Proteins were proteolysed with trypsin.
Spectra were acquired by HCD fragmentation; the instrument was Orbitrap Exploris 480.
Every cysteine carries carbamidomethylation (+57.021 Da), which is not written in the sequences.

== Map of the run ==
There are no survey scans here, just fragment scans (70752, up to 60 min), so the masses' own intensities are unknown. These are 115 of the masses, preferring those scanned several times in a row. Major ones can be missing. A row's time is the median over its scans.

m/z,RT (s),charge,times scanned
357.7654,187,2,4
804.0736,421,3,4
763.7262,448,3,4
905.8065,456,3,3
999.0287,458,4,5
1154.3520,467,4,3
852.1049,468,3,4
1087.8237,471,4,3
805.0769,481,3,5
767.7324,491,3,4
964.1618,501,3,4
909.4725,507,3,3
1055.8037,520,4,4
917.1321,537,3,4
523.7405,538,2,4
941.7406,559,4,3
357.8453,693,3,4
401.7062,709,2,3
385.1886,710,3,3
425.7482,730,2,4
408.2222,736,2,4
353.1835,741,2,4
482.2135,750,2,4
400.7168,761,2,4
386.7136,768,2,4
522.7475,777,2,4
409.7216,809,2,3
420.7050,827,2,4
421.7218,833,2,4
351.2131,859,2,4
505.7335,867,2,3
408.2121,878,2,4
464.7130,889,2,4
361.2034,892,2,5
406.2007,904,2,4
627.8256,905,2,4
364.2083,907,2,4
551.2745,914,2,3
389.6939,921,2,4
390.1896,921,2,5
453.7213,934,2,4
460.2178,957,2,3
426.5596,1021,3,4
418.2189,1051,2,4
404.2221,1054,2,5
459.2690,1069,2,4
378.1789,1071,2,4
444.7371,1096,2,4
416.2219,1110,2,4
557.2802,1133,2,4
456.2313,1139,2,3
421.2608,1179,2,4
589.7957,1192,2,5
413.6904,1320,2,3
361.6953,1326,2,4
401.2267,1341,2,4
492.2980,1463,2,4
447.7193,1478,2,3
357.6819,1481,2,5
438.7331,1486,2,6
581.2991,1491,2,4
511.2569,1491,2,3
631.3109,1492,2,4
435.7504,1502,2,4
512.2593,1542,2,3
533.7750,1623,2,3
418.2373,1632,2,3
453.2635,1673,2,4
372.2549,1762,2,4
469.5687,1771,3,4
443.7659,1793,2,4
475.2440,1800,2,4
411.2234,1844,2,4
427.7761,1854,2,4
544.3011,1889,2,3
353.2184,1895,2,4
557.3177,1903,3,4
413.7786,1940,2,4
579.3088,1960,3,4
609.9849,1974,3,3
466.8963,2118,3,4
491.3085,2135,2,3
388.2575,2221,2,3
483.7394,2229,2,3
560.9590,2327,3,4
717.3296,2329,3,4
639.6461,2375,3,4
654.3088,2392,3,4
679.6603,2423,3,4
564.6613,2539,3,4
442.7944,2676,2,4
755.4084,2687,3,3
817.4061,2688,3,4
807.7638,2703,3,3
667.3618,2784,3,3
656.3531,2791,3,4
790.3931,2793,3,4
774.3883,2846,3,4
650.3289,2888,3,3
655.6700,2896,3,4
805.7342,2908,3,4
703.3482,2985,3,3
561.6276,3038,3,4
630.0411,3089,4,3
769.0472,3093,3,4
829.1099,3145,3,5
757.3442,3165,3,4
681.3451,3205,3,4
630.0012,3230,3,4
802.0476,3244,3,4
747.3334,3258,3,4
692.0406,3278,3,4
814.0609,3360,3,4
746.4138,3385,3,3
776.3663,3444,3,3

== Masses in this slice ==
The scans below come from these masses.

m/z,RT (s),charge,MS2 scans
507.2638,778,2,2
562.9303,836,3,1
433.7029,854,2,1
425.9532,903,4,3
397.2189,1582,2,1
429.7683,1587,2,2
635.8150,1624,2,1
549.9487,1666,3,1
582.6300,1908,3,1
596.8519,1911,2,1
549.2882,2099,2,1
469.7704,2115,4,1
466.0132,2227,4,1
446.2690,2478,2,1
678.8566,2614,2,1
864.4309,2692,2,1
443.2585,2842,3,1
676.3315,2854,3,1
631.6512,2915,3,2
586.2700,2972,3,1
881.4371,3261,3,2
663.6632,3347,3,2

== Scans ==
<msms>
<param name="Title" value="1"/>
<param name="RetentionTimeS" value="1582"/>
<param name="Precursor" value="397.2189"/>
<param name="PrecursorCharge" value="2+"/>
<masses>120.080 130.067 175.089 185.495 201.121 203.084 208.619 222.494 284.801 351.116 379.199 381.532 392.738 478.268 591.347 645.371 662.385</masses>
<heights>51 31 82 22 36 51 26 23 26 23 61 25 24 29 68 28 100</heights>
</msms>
Fragment assignments: {"379.199": "y3 +TMK", "478.268": "y4 +V", "591.347": "y5 +I", "662.385": "y6 +A", "203.084": "b2 +MA", "175.089": "a2", "201.121": "int(VT)"}
Likeliest peptide: MAIVTMK
Assignment confidence: 98%
Competing matches: none found

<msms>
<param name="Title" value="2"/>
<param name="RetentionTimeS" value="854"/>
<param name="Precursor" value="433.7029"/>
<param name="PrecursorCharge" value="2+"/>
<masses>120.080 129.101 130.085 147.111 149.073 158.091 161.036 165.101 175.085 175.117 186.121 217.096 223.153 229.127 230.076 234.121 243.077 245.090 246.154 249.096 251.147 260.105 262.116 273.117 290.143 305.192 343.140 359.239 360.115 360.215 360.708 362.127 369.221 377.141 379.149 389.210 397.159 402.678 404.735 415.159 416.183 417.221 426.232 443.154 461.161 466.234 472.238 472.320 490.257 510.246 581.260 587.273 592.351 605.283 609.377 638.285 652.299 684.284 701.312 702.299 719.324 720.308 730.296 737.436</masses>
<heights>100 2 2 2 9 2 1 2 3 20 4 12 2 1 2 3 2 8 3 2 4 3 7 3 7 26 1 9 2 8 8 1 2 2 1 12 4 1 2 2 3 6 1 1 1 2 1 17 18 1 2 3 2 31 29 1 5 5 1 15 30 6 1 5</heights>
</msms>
Fragment assignments: {"175.117": "y1 +R", "290.143": "y2 +D", "389.210": "y3 +V", "490.257": "y4 +T", "605.283": "y5 +D", "719.324": "y6 +N", "262.116": "b2 +FN", "377.141": "b3 +D", "158.091": "y1-NH3", "273.117": "y2-NH3", "587.273": "y5-H2O", "701.312": "y6-H2O", "702.299": "y6-NH3", "245.090": "b2-NH3", "360.115": "b3-NH3", "461.161": "b4-NH3", "234.121": "a2", "230.076": "int(ND)", "120.080": "immonium F"}
Likeliest peptide: FNDTVDR
Assignment confidence: 99%
Competing matches: none found

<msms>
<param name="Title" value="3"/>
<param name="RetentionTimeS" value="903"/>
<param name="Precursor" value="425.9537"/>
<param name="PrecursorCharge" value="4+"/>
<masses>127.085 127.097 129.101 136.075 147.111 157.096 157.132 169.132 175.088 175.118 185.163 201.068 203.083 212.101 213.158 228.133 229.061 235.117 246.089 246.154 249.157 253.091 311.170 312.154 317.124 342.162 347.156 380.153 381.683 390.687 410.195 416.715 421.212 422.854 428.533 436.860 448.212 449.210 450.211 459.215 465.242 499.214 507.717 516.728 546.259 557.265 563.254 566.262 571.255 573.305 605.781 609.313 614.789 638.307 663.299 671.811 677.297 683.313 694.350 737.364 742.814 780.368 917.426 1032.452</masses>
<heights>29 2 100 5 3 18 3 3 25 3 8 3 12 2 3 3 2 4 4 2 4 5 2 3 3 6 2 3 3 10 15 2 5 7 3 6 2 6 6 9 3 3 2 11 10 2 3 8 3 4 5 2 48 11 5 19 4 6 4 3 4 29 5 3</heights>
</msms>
Fragment assignments: {"175.118": "y1 +R", "546.259": "y6", "683.313": "y7 +H", "342.162": "y7++", "780.368": "y8 +P", "390.687": "y8++", "917.426": "y9 +H", "459.215": "y9++", "1032.452": "y10 +D", "516.728": "y10++", "566.262": "y11++ +V", "614.789": "y12++ +P", "410.195": "y12+++", "671.811": "y13++ +N", "448.212": "y13+++", "157.096": "b2 +GV", "228.133": "b3 +A", "381.683": "y8-H2O++", "450.211": "y9-H2O++", "605.781": "y12-H2O++", "663.299": "y13-NH3++", "129.101": "a2", "175.088": "int(AM-CO)", "203.083": "int(AM)", "212.101": "int(NP)", "235.117": "int(HP)", "246.089": "int(MN)", "253.091": "int(DH)", "311.170": "int(NPV)", "312.154": "int(PVD)", "317.124": "int(AMN)", "449.210": "int(PVDH)"}
Likeliest peptide: GVAMNPVDHPHGGGE[Methyl]GR
Assignment confidence: 60%
Competing matches: GVAMNPVDHPHGGGEGR[Methyl] (10%); something unlisted (30%)

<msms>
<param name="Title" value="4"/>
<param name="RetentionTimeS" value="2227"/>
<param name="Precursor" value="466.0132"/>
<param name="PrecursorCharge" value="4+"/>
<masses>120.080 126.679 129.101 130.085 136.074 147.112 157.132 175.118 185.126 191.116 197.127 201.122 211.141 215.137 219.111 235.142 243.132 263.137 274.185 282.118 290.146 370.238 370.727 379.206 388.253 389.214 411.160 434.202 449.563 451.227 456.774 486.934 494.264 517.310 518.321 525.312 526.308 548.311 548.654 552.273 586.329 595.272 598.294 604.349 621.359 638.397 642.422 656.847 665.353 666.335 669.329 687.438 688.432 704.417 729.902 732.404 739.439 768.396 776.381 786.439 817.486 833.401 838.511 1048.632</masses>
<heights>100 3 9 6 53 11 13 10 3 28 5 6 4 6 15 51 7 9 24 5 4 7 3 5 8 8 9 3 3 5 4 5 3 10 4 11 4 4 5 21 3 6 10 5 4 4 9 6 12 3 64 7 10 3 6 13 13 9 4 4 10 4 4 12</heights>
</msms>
Fragment assignments: {"147.112": "y1 +K", "388.253": "y4 +GAL", "525.312": "y5 +H", "638.397": "y6 +L", "739.439": "y7 +T", "838.511": "y8 +V", "1048.632": "y10 +PL", "729.902": "y14++", "486.934": "y14+++", "786.439": "y15++ +L", "548.311": "y16+++ +A", "219.111": "b2 +FA", "290.146": "b3 +A", "129.101": "y1-H2O", "130.085": "y1-NH3", "621.359": "y6-NH3", "666.335": "b7-H2O", "191.116": "a2", "282.118": "int(SGH)", "379.206": "int(LHGA)", "411.160": "int(SGHE)", "120.080": "immonium F"}
Likeliest peptide: FAALSGHEPLVTLHGALK
Assignment confidence: 99%
Competing matches: none found

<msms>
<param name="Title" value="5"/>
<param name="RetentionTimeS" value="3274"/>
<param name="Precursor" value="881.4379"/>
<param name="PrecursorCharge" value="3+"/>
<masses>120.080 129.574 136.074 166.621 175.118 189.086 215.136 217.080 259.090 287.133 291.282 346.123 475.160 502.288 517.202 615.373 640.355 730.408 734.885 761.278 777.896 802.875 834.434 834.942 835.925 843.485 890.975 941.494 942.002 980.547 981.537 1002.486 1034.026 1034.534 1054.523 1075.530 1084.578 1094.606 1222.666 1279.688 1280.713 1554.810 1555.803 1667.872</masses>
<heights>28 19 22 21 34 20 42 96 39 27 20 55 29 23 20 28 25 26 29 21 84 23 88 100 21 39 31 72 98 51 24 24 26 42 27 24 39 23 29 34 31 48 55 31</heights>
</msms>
Fragment assignments: {"175.118": "y1 +R", "502.288": "y4 +LVD", "615.373": "y5 +I", "730.408": "y6 +D", "843.485": "y7 +L", "980.547": "y8 +H", "1222.666": "y10 +EL", "1279.688": "y11 +G", "640.355": "y11++", "1554.810": "y14 +SGM", "777.896": "y14++", "1667.872": "y15 +I", "834.434": "y15++", "890.975": "y16++ +I", "941.494": "y17++ +T", "1034.026": "y19++ +GQ", "1084.578": "y20++ +T", "217.080": "b2 +TD", "346.123": "b3 +E", "475.160": "b4 +E", "761.278": "b7 +TGQ", "189.086": "a2", "215.136": "int(TI)", "259.090": "int(EE)", "287.133": "int(TGQ)", "834.942": "y15++ isotope", "942.002": "y17++ isotope", "1034.534": "y19++ isotope", "1555.803": "y14 isotope"}
Likeliest peptide: TDEETGQTIISGMGELHLDILVDR
Assignment confidence: 99%
Competing matches: none found

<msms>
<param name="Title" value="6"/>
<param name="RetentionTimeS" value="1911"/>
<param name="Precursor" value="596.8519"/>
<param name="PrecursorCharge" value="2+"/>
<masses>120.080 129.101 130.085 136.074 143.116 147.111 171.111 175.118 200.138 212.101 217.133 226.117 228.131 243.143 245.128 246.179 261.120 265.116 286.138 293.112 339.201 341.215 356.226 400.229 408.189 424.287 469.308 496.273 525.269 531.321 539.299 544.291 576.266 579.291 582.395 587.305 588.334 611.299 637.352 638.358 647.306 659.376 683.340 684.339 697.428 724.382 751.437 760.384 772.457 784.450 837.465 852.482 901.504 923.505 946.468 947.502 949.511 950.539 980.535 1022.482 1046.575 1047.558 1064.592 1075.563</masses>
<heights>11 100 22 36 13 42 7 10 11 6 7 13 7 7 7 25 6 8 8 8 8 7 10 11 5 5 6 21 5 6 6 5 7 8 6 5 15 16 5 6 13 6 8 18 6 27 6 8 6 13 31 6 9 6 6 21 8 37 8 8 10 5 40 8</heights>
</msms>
Fragment assignments: {"147.111": "y1 +K", "246.179": "y2 +V", "496.273": "y4 +SY", "611.299": "y5 +D", "724.382": "y6 +I", "837.465": "y7 +L", "950.539": "y8 +L", "1064.592": "y9 +N", "243.143": "b2 +KN", "356.226": "b3 +L", "469.308": "b4 +L", "582.395": "b5 +I", "784.450": "b7 +DS", "947.502": "b8 +Y", "1046.575": "b9 +V", "129.101": "y1-H2O", "130.085": "y1-NH3", "1047.558": "y9-NH3", "226.117": "b2-NH3", "339.201": "b3-NH3", "588.334": "prec-NH3++", "200.138": "int(NL-CO)", "228.131": "int(NL)", "341.215": "int(NLL)", "136.074": "immonium Y"}
Likeliest peptide: KNLLIDSYVK
Assignment confidence: 99%
Competing matches: none found

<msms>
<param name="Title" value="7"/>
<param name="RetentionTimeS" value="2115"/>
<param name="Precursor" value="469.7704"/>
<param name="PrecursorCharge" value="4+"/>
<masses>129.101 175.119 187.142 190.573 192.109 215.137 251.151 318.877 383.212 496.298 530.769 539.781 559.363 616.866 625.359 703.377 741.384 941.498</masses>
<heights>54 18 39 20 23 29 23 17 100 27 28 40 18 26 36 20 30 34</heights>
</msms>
Fragment assignments: {"175.119": "y1 +R", "383.212": "y3 +HA", "192.109": "y3++", "496.298": "y4 +L", "741.384": "y6 +NM", "941.498": "y8 +SL", "539.781": "y9++ +H", "703.377": "y12++ +LTL", "625.359": "b11++", "530.769": "y9-H2O++", "616.866": "b11-NH3++", "187.142": "int(TL-CO)", "215.137": "int(TL)", "251.151": "int(LH)"}
Likeliest peptide: KQTLLTLHSLNMLHAR
Assignment confidence: 99%
Competing matches: none found

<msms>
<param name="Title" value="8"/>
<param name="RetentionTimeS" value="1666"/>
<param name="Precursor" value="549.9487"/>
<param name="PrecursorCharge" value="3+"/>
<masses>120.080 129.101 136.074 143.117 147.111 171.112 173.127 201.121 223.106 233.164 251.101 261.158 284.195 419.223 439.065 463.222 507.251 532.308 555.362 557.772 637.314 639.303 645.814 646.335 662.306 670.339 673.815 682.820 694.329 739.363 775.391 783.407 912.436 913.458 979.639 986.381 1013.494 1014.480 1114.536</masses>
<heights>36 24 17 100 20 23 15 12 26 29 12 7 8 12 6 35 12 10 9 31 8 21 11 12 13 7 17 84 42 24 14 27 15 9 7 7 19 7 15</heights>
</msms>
Fragment assignments: {"147.111": "y1 +K", "419.223": "y4 +SGQ", "532.308": "y5 +L", "783.407": "y7 +HN", "912.436": "y8 +E", "1013.494": "y9 +T", "507.251": "y9++", "1114.536": "y10 +T", "557.772": "y10++", "639.303": "y11++ +Y", "682.820": "y12++ +S", "739.363": "y13++ +I", "171.112": "b2 +GL", "284.195": "b3 +I", "129.101": "y1-H2O", "673.815": "y12-H2O++", "143.117": "a2", "173.127": "int(IS-CO)", "201.121": "int(IS)", "223.106": "int(SY-CO)", "251.101": "int(SY)", "136.074": "immonium Y"}
Likeliest peptide: GLISYTTEHNLSGQK
Assignment confidence: 99%
Competing matches: none found

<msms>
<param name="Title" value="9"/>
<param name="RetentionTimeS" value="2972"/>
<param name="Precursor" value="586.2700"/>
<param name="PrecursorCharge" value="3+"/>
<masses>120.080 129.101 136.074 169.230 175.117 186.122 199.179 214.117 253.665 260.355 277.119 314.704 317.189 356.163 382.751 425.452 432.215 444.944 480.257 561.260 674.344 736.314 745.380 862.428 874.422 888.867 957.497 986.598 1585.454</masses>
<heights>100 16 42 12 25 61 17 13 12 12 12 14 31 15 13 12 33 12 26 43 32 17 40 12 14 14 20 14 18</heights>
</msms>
Fragment assignments: {"175.117": "y1 +R", "317.189": "y3 +AA", "432.215": "y4 +D", "561.260": "y5 +E", "674.344": "y6 +L", "745.380": "y7 +A", "874.422": "y8 +E", "736.314": "b7", "277.119": "int(FE)", "120.080": "immonium F", "136.074": "immonium Y"}
Likeliest peptide: ANQAMGYFEALEDAAR
Assignment confidence: 99%
Competing matches: none found

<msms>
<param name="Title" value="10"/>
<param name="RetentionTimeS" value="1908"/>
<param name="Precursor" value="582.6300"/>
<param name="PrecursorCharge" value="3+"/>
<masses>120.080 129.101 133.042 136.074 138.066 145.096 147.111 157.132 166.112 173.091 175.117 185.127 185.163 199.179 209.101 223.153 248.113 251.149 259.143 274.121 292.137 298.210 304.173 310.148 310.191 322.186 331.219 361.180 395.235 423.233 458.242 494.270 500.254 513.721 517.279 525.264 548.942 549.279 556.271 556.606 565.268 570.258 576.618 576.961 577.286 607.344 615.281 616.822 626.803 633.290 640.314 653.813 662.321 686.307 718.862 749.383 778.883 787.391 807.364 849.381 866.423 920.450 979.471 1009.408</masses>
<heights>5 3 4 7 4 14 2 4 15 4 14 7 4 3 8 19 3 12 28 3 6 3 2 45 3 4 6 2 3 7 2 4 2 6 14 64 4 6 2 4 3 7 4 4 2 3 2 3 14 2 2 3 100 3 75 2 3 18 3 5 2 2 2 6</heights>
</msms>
Fragment assignments: {"175.117": "y1 +R", "331.219": "y2 +R", "166.112": "y2++", "517.279": "y4 +GE", "259.143": "y4++", "513.721": "y8++", "570.258": "y9++ +L", "626.803": "y10++ +L", "662.321": "y11++ +A", "718.862": "y12++ +I", "787.391": "y13++ +H", "525.264": "y13+++", "548.942": "y14+++ +A", "173.091": "b2 +TA", "310.148": "b3 +H", "423.233": "b4 +I", "494.270": "b5 +A", "607.344": "b6 +L", "500.254": "y4-NH3", "615.281": "y5-NH3", "849.381": "y7-NH3", "1009.408": "y8-NH3", "653.813": "y11-NH3++", "778.883": "y13-NH3++", "292.137": "b3-H2O", "145.096": "a2", "395.235": "a4", "576.618": "prec-H2O+++", "157.132": "int(IA-CO)", "185.127": "int(IA)", "209.101": "int(AH)", "223.153": "int(HI-CO)", "251.149": "int(HI)", "274.121": "int(LC)", "298.210": "int(IAL)", "322.186": "int(AHI)", "458.242": "int(ALLC)", "133.042": "immonium C(cam)", "136.074": "immonium Y", "549.279": "y14+++ isotope"}
Likeliest peptide: TAHIALLCYADGERR
Assignment confidence: 99%
Competing matches: none found

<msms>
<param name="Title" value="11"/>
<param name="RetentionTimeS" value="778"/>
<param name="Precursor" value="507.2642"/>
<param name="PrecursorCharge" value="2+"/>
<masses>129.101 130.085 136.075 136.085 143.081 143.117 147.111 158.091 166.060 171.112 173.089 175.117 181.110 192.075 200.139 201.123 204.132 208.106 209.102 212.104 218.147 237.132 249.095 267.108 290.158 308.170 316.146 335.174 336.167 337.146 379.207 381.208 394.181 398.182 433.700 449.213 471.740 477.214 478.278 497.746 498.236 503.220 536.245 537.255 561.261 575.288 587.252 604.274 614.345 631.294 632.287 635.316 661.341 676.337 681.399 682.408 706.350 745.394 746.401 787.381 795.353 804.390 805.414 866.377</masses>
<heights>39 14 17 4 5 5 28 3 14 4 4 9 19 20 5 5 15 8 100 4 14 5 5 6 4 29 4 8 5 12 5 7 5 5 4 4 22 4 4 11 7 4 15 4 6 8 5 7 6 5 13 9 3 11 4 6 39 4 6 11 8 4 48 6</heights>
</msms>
Fragment assignments: {"147.111": "y1 +K", "204.132": "y2 +G", "335.174": "y3 +M", "449.213": "y4 +N", "536.245": "y5 +S", "635.316": "y6 +V", "706.350": "y7 +A", "805.414": "y8 +V", "471.740": "y9++ +H", "209.102": "b2 +AH", "308.170": "b3 +V", "379.207": "b4 +A", "478.278": "b5 +V", "129.101": "y1-H2O", "130.085": "y1-NH3", "290.158": "b3-H2O", "661.341": "b7-H2O", "181.110": "a2", "143.117": "int(VA-CO)", "171.112": "int(VA)", "237.132": "int(HV)"}
Likeliest peptide: AHVAVSNMGK
Assignment confidence: 99%
Competing matches: none found

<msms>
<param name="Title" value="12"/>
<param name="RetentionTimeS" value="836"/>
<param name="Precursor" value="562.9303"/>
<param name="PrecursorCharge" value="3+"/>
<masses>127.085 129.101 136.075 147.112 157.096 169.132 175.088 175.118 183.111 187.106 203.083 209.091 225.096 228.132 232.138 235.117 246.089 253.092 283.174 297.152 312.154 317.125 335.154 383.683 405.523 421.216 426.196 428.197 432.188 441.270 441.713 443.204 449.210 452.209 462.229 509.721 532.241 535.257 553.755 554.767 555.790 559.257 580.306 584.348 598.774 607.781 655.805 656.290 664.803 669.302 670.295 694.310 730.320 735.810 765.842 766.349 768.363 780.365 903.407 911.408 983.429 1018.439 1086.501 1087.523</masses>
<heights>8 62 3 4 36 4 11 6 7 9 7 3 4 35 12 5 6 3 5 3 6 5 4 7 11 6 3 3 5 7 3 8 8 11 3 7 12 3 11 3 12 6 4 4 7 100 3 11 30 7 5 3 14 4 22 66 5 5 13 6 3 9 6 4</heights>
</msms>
Fragment assignments: {"175.118": "y1 +R", "232.138": "y2 +G", "532.241": "y6", "669.302": "y7 +H", "335.154": "y7++", "766.349": "y8 +P", "383.683": "y8++", "903.407": "y9 +H", "452.209": "y9++", "1018.439": "y10 +D", "509.721": "y10++", "559.257": "y11++ +V", "607.781": "y12++ +P", "664.803": "y13++ +N", "730.320": "y14++ +M", "765.842": "y15++ +A", "157.096": "b2 +GV", "228.132": "b3 +A", "443.204": "y9-H2O++", "598.774": "y12-H2O++", "655.805": "y13-H2O++", "656.290": "y13-NH3++", "129.101": "a2", "175.088": "int(AM-CO)", "203.083": "int(AM)", "225.096": "int(DH-CO)", "235.117": "int(HP)", "246.089": "int(MN)", "253.092": "int(DH)", "312.154": "int(PVD)", "317.125": "int(AMN)", "426.196": "int(NPVD)", "449.210": "int(PVDH)"}
Likeliest peptide: GVAMNPVDHPHGGGEGR
Assignment confidence: 99%
Competing matches: none found

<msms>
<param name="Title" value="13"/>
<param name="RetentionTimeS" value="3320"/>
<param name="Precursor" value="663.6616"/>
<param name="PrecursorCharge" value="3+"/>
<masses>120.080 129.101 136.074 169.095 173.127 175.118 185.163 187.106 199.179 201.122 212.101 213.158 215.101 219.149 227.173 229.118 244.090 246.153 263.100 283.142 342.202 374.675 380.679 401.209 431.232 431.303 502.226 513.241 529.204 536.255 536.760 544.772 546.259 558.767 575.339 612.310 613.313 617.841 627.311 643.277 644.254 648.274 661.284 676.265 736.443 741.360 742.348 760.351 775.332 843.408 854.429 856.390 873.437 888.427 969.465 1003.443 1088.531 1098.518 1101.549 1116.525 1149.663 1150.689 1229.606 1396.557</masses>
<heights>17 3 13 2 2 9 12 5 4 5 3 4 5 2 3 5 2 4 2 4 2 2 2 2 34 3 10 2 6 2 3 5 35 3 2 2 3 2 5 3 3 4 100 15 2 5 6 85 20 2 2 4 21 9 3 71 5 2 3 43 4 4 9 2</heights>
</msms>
Fragment assignments: {"175.118": "y1 +R", "246.153": "y2 +A", "431.232": "y4 +GQ", "546.259": "y5 +D", "661.284": "y6 +D", "760.351": "y7 +V", "380.679": "y7++", "873.437": "y8 +L", "1101.549": "y10 +DI", "263.100": "b2 +FD", "529.204": "b4 +EH", "676.265": "b5 +F", "775.332": "b6 +V", "888.427": "b7 +L", "1003.443": "b8 +D", "502.226": "b8++", "1116.525": "b9 +I", "558.767": "b9++", "1229.606": "b10 +L", "643.277": "y6-H2O", "644.254": "y6-NH3", "742.348": "y7-H2O", "1098.518": "b9-H2O", "648.274": "a5", "1088.531": "a9", "185.163": "int(VL-CO)", "187.106": "int(VD-CO)", "199.179": "int(IL-CO)", "201.122": "int(LD-CO)", "213.158": "int(VL)", "215.101": "int(VD)", "227.173": "int(IL)", "229.118": "int(LD)", "342.202": "int(LDI)", "513.241": "int(EHFV)", "120.080": "immonium F"}
Likeliest peptide: FDEHFVLDILVDDGQAR
Assignment confidence: 99%
Competing matches: none found

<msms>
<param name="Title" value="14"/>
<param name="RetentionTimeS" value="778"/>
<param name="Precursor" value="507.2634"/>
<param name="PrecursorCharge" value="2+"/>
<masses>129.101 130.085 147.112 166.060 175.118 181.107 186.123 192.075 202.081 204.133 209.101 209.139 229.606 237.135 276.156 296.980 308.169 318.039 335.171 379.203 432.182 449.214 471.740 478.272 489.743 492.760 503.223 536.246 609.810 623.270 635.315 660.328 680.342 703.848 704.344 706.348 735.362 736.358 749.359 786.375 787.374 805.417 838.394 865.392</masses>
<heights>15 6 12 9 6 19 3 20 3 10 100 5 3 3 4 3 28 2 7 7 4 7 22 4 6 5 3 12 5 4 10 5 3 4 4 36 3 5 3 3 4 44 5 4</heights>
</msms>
The same precursor as scan 11 and at about the same time. Shared peaks include that scan's y2, y3, y4, y5, y6, y7, y8 and y9++.
Fragment assignments: {"147.112": "y1 +K", "204.133": "y2 +G", "335.171": "y3 +M", "449.214": "y4 +N", "536.246": "y5 +S", "635.315": "y6 +V", "706.348": "y7 +A", "805.417": "y8 +V", "471.740": "y9++ +H", "209.101": "b2 +AH", "308.169": "b3 +V", "379.203": "b4 +A", "478.272": "b5 +V", "129.101": "y1-H2O", "130.085": "y1-NH3", "186.123": "y2-H2O", "432.182": "y4-NH3", "181.107": "a2", "202.081": "int(SN)"}
Likeliest peptide: AHVAVSNMGK
Assignment confidence: 99%
Competing matches: none found

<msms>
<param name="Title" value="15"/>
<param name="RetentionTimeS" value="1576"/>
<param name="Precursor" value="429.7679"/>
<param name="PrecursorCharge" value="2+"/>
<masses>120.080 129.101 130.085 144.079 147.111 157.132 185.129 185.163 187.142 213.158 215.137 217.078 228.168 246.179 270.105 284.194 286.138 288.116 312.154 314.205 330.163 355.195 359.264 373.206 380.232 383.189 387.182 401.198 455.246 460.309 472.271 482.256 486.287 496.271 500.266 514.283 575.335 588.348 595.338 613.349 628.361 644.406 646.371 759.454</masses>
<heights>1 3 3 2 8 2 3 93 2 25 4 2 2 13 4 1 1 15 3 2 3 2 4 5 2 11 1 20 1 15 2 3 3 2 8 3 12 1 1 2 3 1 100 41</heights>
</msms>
Fragment assignments: {"147.111": "y1 +K", "246.179": "y2 +V", "359.264": "y3 +L", "460.309": "y4 +T", "575.335": "y5 +D", "646.371": "y6 +A", "759.454": "y7 +L", "380.232": "y7++", "213.158": "b2 +VL", "284.194": "b3 +A", "500.266": "b5 +DT", "613.349": "b6 +L", "129.101": "y1-H2O", "130.085": "y1-NH3", "228.168": "y2-H2O", "628.361": "y6-H2O", "482.256": "b5-H2O", "595.338": "b6-H2O", "185.163": "a2", "472.271": "a5", "187.142": "int(TL-CO)", "215.137": "int(TL)", "217.078": "int(DT)", "270.105": "int(ADT-H2O)", "288.116": "int(ADT)", "312.154": "int(DTL-H2O)", "314.205": "int(TLV)", "330.163": "int(DTL)", "401.198": "int(LADT)"}
Likeliest peptide: VLADTLVK
Assignment confidence: 99%
Competing matches: none found

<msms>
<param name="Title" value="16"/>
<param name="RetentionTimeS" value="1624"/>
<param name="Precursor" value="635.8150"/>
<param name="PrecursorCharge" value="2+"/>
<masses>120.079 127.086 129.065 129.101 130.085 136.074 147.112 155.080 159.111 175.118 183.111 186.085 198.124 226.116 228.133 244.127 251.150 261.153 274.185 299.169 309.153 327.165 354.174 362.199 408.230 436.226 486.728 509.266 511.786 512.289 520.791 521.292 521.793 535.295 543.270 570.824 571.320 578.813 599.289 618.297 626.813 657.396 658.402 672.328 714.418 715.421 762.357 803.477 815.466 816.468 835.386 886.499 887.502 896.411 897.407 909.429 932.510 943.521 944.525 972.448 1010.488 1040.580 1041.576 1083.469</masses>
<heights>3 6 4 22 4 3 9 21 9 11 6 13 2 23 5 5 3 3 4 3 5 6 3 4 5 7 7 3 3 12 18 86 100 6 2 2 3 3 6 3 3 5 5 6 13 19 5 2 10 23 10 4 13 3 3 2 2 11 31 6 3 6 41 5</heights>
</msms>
Fragment assignments: {"147.112": "y1 +K", "261.153": "y2 +N", "362.199": "y3 +T", "509.266": "y4 +F", "672.328": "y5 +Y", "835.386": "y6 +Y", "972.448": "y7 +H", "486.728": "y7++", "543.270": "y8++ +L", "186.085": "b2 +AN", "299.169": "b3 +L", "436.226": "b4 +H", "599.289": "b5 +Y", "762.357": "b6 +Y", "129.101": "y1-H2O", "130.085": "y1-NH3", "244.127": "y2-NH3", "408.230": "a4", "120.079": "immonium F", "136.074": "immonium Y"}
Likeliest peptide: ANLHYYFTNK
Assignment confidence: 99%
Competing matches: none found

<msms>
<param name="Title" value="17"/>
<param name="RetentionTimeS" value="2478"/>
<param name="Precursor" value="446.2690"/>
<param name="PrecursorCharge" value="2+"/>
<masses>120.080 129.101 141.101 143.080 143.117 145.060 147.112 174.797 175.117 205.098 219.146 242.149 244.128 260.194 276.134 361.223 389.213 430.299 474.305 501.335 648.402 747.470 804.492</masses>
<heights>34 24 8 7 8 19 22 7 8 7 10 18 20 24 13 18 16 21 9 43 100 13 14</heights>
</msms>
Fragment assignments: {"147.112": "y1 +K", "260.194": "y2 +L", "430.299": "y4 +GL", "501.335": "y5 +A", "648.402": "y6 +F", "747.470": "y7 +V", "804.492": "y8 +G", "145.060": "b2 +SG", "244.128": "b3 +V", "129.101": "y1-H2O", "242.149": "int(AGL)", "276.134": "int(FAG)", "389.213": "int(FAGL)", "120.080": "immonium F"}
Likeliest peptide: SGVFAGLLK
Assignment confidence: 99%
Competing matches: none found

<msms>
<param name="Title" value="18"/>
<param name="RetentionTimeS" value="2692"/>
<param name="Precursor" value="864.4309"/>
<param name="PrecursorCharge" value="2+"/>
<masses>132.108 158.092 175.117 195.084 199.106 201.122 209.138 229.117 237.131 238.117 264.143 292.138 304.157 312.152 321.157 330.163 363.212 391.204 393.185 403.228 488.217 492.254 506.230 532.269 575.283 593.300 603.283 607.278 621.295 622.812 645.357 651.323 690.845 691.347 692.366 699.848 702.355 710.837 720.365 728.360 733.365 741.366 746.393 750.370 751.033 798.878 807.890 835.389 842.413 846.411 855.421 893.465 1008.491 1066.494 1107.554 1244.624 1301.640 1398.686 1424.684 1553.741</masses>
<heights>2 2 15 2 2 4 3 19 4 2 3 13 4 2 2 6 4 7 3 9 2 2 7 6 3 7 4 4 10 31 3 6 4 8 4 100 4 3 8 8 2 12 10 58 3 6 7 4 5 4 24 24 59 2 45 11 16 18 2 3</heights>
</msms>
Fragment assignments: -
Likeliest peptide: unknown

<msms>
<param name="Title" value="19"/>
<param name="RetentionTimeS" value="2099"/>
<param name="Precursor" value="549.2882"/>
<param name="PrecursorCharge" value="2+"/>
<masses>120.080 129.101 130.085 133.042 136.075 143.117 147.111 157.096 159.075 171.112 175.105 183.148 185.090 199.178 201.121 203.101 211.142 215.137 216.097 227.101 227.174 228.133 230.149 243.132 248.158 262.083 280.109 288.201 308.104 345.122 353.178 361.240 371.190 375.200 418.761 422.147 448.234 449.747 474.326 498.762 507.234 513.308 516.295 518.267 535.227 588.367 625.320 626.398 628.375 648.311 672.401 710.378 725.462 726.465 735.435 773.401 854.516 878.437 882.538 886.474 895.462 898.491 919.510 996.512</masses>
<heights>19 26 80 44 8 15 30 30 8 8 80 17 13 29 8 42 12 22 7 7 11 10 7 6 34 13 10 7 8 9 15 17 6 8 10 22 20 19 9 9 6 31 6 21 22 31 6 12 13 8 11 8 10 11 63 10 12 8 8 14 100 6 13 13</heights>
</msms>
Fragment assignments: {"147.111": "y1 +K", "248.158": "y2 +T", "361.240": "y3 +L", "474.326": "y4 +L", "588.367": "y5 +N", "735.435": "y6 +F", "895.462": "y7 +C", "448.234": "y7++", "996.512": "y8 +T", "498.762": "y8++", "203.101": "b2 +TT", "129.101": "y1-H2O", "130.085": "y1-NH3", "230.149": "y2-H2O", "878.437": "y7-NH3", "185.090": "b2-H2O", "345.122": "b3-H2O", "175.105": "a2", "199.178": "int(LL-CO)", "215.137": "int(LT)", "227.174": "int(LL)", "228.133": "int(NL)", "262.083": "int(TC)", "280.109": "int(CF-CO)", "308.104": "int(CF)", "375.200": "int(FNL)", "422.147": "int(CFN)", "535.227": "int(CFNL)", "120.080": "immonium F", "133.042": "immonium C(cam)"}
Likeliest peptide: TTCFNLLTK
Assignment confidence: 99%
Competing matches: none found

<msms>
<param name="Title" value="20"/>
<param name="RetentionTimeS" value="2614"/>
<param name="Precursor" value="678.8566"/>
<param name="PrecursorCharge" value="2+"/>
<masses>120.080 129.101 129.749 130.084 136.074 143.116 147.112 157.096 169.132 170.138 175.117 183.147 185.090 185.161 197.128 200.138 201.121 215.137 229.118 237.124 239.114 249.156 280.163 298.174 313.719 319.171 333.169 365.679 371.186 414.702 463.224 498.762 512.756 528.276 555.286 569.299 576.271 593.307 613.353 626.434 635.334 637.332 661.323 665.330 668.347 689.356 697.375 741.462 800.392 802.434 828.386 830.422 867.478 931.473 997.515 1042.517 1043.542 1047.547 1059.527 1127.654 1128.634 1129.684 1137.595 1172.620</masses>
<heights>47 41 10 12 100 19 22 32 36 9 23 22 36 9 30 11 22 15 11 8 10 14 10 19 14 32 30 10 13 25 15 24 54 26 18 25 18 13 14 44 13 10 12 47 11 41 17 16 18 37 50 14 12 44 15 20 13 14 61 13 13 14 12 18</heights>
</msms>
Fragment assignments: {"175.117": "y1 +R", "319.171": "y3 +SG", "576.271": "y5 +QE", "689.356": "y6 +L", "802.434": "y7 +I", "931.473": "y8 +E", "1059.527": "y9 +Q", "1172.620": "y10 +L", "635.334": "y11++ +P", "185.090": "b2 +SP", "298.174": "b3 +L", "668.347": "b6 +QEI", "1042.517": "y9-NH3", "280.163": "b3-H2O", "157.096": "a2", "371.186": "int(LQE)"}
Likeliest peptide: SPLQEILQESGR
Assignment confidence: 99%
Competing matches: none found
Looks chimeric with: RLEEHYPVLYTGSNGLVAHECILDLRPLK, charge 5, m/z 679.36; its peaks: y1 147.112, b4 528.276, y5 626.434, b5 665.330, y9 1127.654, b9 1137.595

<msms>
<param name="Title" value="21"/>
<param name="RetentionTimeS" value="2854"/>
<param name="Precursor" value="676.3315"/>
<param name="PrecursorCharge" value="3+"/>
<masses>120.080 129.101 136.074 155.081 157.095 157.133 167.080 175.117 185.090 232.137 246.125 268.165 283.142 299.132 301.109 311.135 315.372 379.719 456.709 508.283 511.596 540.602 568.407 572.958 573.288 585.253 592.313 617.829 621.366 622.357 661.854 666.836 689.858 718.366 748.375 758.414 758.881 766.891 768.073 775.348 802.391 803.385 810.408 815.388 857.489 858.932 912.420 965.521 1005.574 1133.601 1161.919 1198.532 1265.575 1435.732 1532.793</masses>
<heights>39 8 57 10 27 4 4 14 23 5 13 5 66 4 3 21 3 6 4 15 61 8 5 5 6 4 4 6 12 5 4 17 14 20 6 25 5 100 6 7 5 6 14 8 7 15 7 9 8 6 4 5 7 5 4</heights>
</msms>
Fragment assignments: {"175.117": "y1 +R", "232.137": "y2 +G", "508.283": "y4 +YL", "621.366": "y5 +L", "379.719": "y6++ +H", "857.489": "y7 +V", "1133.601": "y9 +EF", "617.829": "y10++ +T", "689.858": "y12++ +GS", "1435.732": "y13 +G", "718.366": "y13++", "1532.793": "y14 +P", "766.891": "y14++", "810.408": "y15++ +S", "858.932": "y16++ +P", "572.958": "y16+++", "311.135": "b2 +YF", "283.142": "a2", "155.081": "int(PG)", "157.095": "int(PS-CO)", "167.080": "int(PS-H2O)", "185.090": "int(PS)", "299.132": "int(SPGG)", "120.080": "immonium F", "136.074": "immonium Y", "573.288": "y16+++ isotope"}
Likeliest peptide: YFPSPGGSTEFVHLYLGR
Assignment confidence: 90%
Competing matches: none found

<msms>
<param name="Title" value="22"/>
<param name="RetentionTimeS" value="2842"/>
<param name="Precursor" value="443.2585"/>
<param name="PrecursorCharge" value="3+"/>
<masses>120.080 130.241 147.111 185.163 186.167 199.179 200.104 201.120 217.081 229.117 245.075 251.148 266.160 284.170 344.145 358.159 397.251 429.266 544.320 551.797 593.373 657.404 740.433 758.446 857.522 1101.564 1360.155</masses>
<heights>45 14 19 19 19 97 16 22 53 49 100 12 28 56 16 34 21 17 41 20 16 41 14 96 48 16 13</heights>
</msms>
Fragment assignments: {"147.111": "y1 +K", "284.170": "y2 +H", "397.251": "y3 +L", "544.320": "y4 +F", "657.404": "y5 +L", "758.446": "y6 +T", "857.522": "y7 +V", "429.266": "y7++", "1101.564": "y9 +DE", "266.160": "y2-H2O", "740.433": "y6-H2O", "199.179": "a2", "201.120": "int(VT)", "217.081": "int(DE-CO)", "229.117": "int(LD)", "245.075": "int(DE)", "251.148": "int(LH)", "344.145": "int(DEV)", "358.159": "int(LDE)", "120.080": "immonium F"}
Likeliest peptide: LLDEVTLFLHK
Assignment confidence: 95%
Competing matches: none found

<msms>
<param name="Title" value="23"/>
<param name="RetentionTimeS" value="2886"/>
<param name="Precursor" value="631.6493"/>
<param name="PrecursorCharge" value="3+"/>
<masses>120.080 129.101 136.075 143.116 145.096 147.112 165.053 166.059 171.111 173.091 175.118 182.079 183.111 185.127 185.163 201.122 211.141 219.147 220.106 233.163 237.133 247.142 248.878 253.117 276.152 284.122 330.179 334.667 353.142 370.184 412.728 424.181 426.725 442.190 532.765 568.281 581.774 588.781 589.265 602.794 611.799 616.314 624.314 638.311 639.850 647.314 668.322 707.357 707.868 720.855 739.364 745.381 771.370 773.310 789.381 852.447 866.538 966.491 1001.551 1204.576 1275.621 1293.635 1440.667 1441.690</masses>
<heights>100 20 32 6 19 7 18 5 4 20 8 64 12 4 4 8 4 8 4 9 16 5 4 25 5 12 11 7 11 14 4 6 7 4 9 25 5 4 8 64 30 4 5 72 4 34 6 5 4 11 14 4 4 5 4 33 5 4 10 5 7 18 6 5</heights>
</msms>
Fragment assignments: {"182.079": "y1 +Y", "253.117": "y2 +A", "237.133": "b2 +VH", "668.322": "b5 +FFH", "334.667": "b5++", "739.364": "b6 +A", "370.184": "b6++", "852.447": "b7 +L", "426.725": "b7++", "532.765": "b9++ +PD", "568.281": "b10++ +A", "611.799": "b11++ +S", "1293.635": "b12 +A", "647.314": "b12++", "720.855": "b13++ +F", "1204.576": "b11-H2O", "602.794": "b11-H2O++", "1275.621": "b12-H2O", "638.311": "b12-H2O++", "145.096": "int(TA-CO)", "173.091": "int(TA)", "183.111": "int(VT-H2O)", "185.127": "int(AL)", "201.122": "int(VT)", "211.141": "int(LP)", "219.147": "int(FV-CO)", "247.142": "int(FV)", "284.122": "int(PDA)", "442.190": "int(PDASA)", "120.080": "immonium F", "136.075": "immonium Y"}
Likeliest peptide: VHFFHALPDASAFVTAY
Assignment confidence: 99%
Competing matches: none found

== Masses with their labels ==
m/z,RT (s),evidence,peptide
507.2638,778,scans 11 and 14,AHVAVSNMGK
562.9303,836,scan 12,GVAMNPVDHPHGGGEGR
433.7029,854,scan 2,FNDTVDR
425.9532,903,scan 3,GVAMNPVDHPHGGGE[Methyl]GR (uncertain)
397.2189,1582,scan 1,MAIVTMK
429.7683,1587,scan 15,VLADTLVK
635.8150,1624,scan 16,ANLHYYFTNK
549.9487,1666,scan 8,GLISYTTEHNLSGQK
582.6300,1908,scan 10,TAHIALLCYADGERR
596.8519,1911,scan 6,KNLLIDSYVK
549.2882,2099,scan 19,TTCFNLLTK
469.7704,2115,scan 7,KQTLLTLHSLNMLHAR
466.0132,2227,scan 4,FAALSGHEPLVTLHGALK
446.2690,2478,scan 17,SGVFAGLLK
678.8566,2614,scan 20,SPLQEILQESGR
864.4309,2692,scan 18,unlabelled
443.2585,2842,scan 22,LLDEVTLFLHK
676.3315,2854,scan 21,YFPSPGGSTEFVHLYLGR
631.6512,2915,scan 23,VHFFHALPDASAFVTAY
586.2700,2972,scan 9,ANQAMGYFEALEDAAR
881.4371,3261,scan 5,TDEETGQTIISGMGELHLDILVDR
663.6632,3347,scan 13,FDEHFVLDILVDDGQAR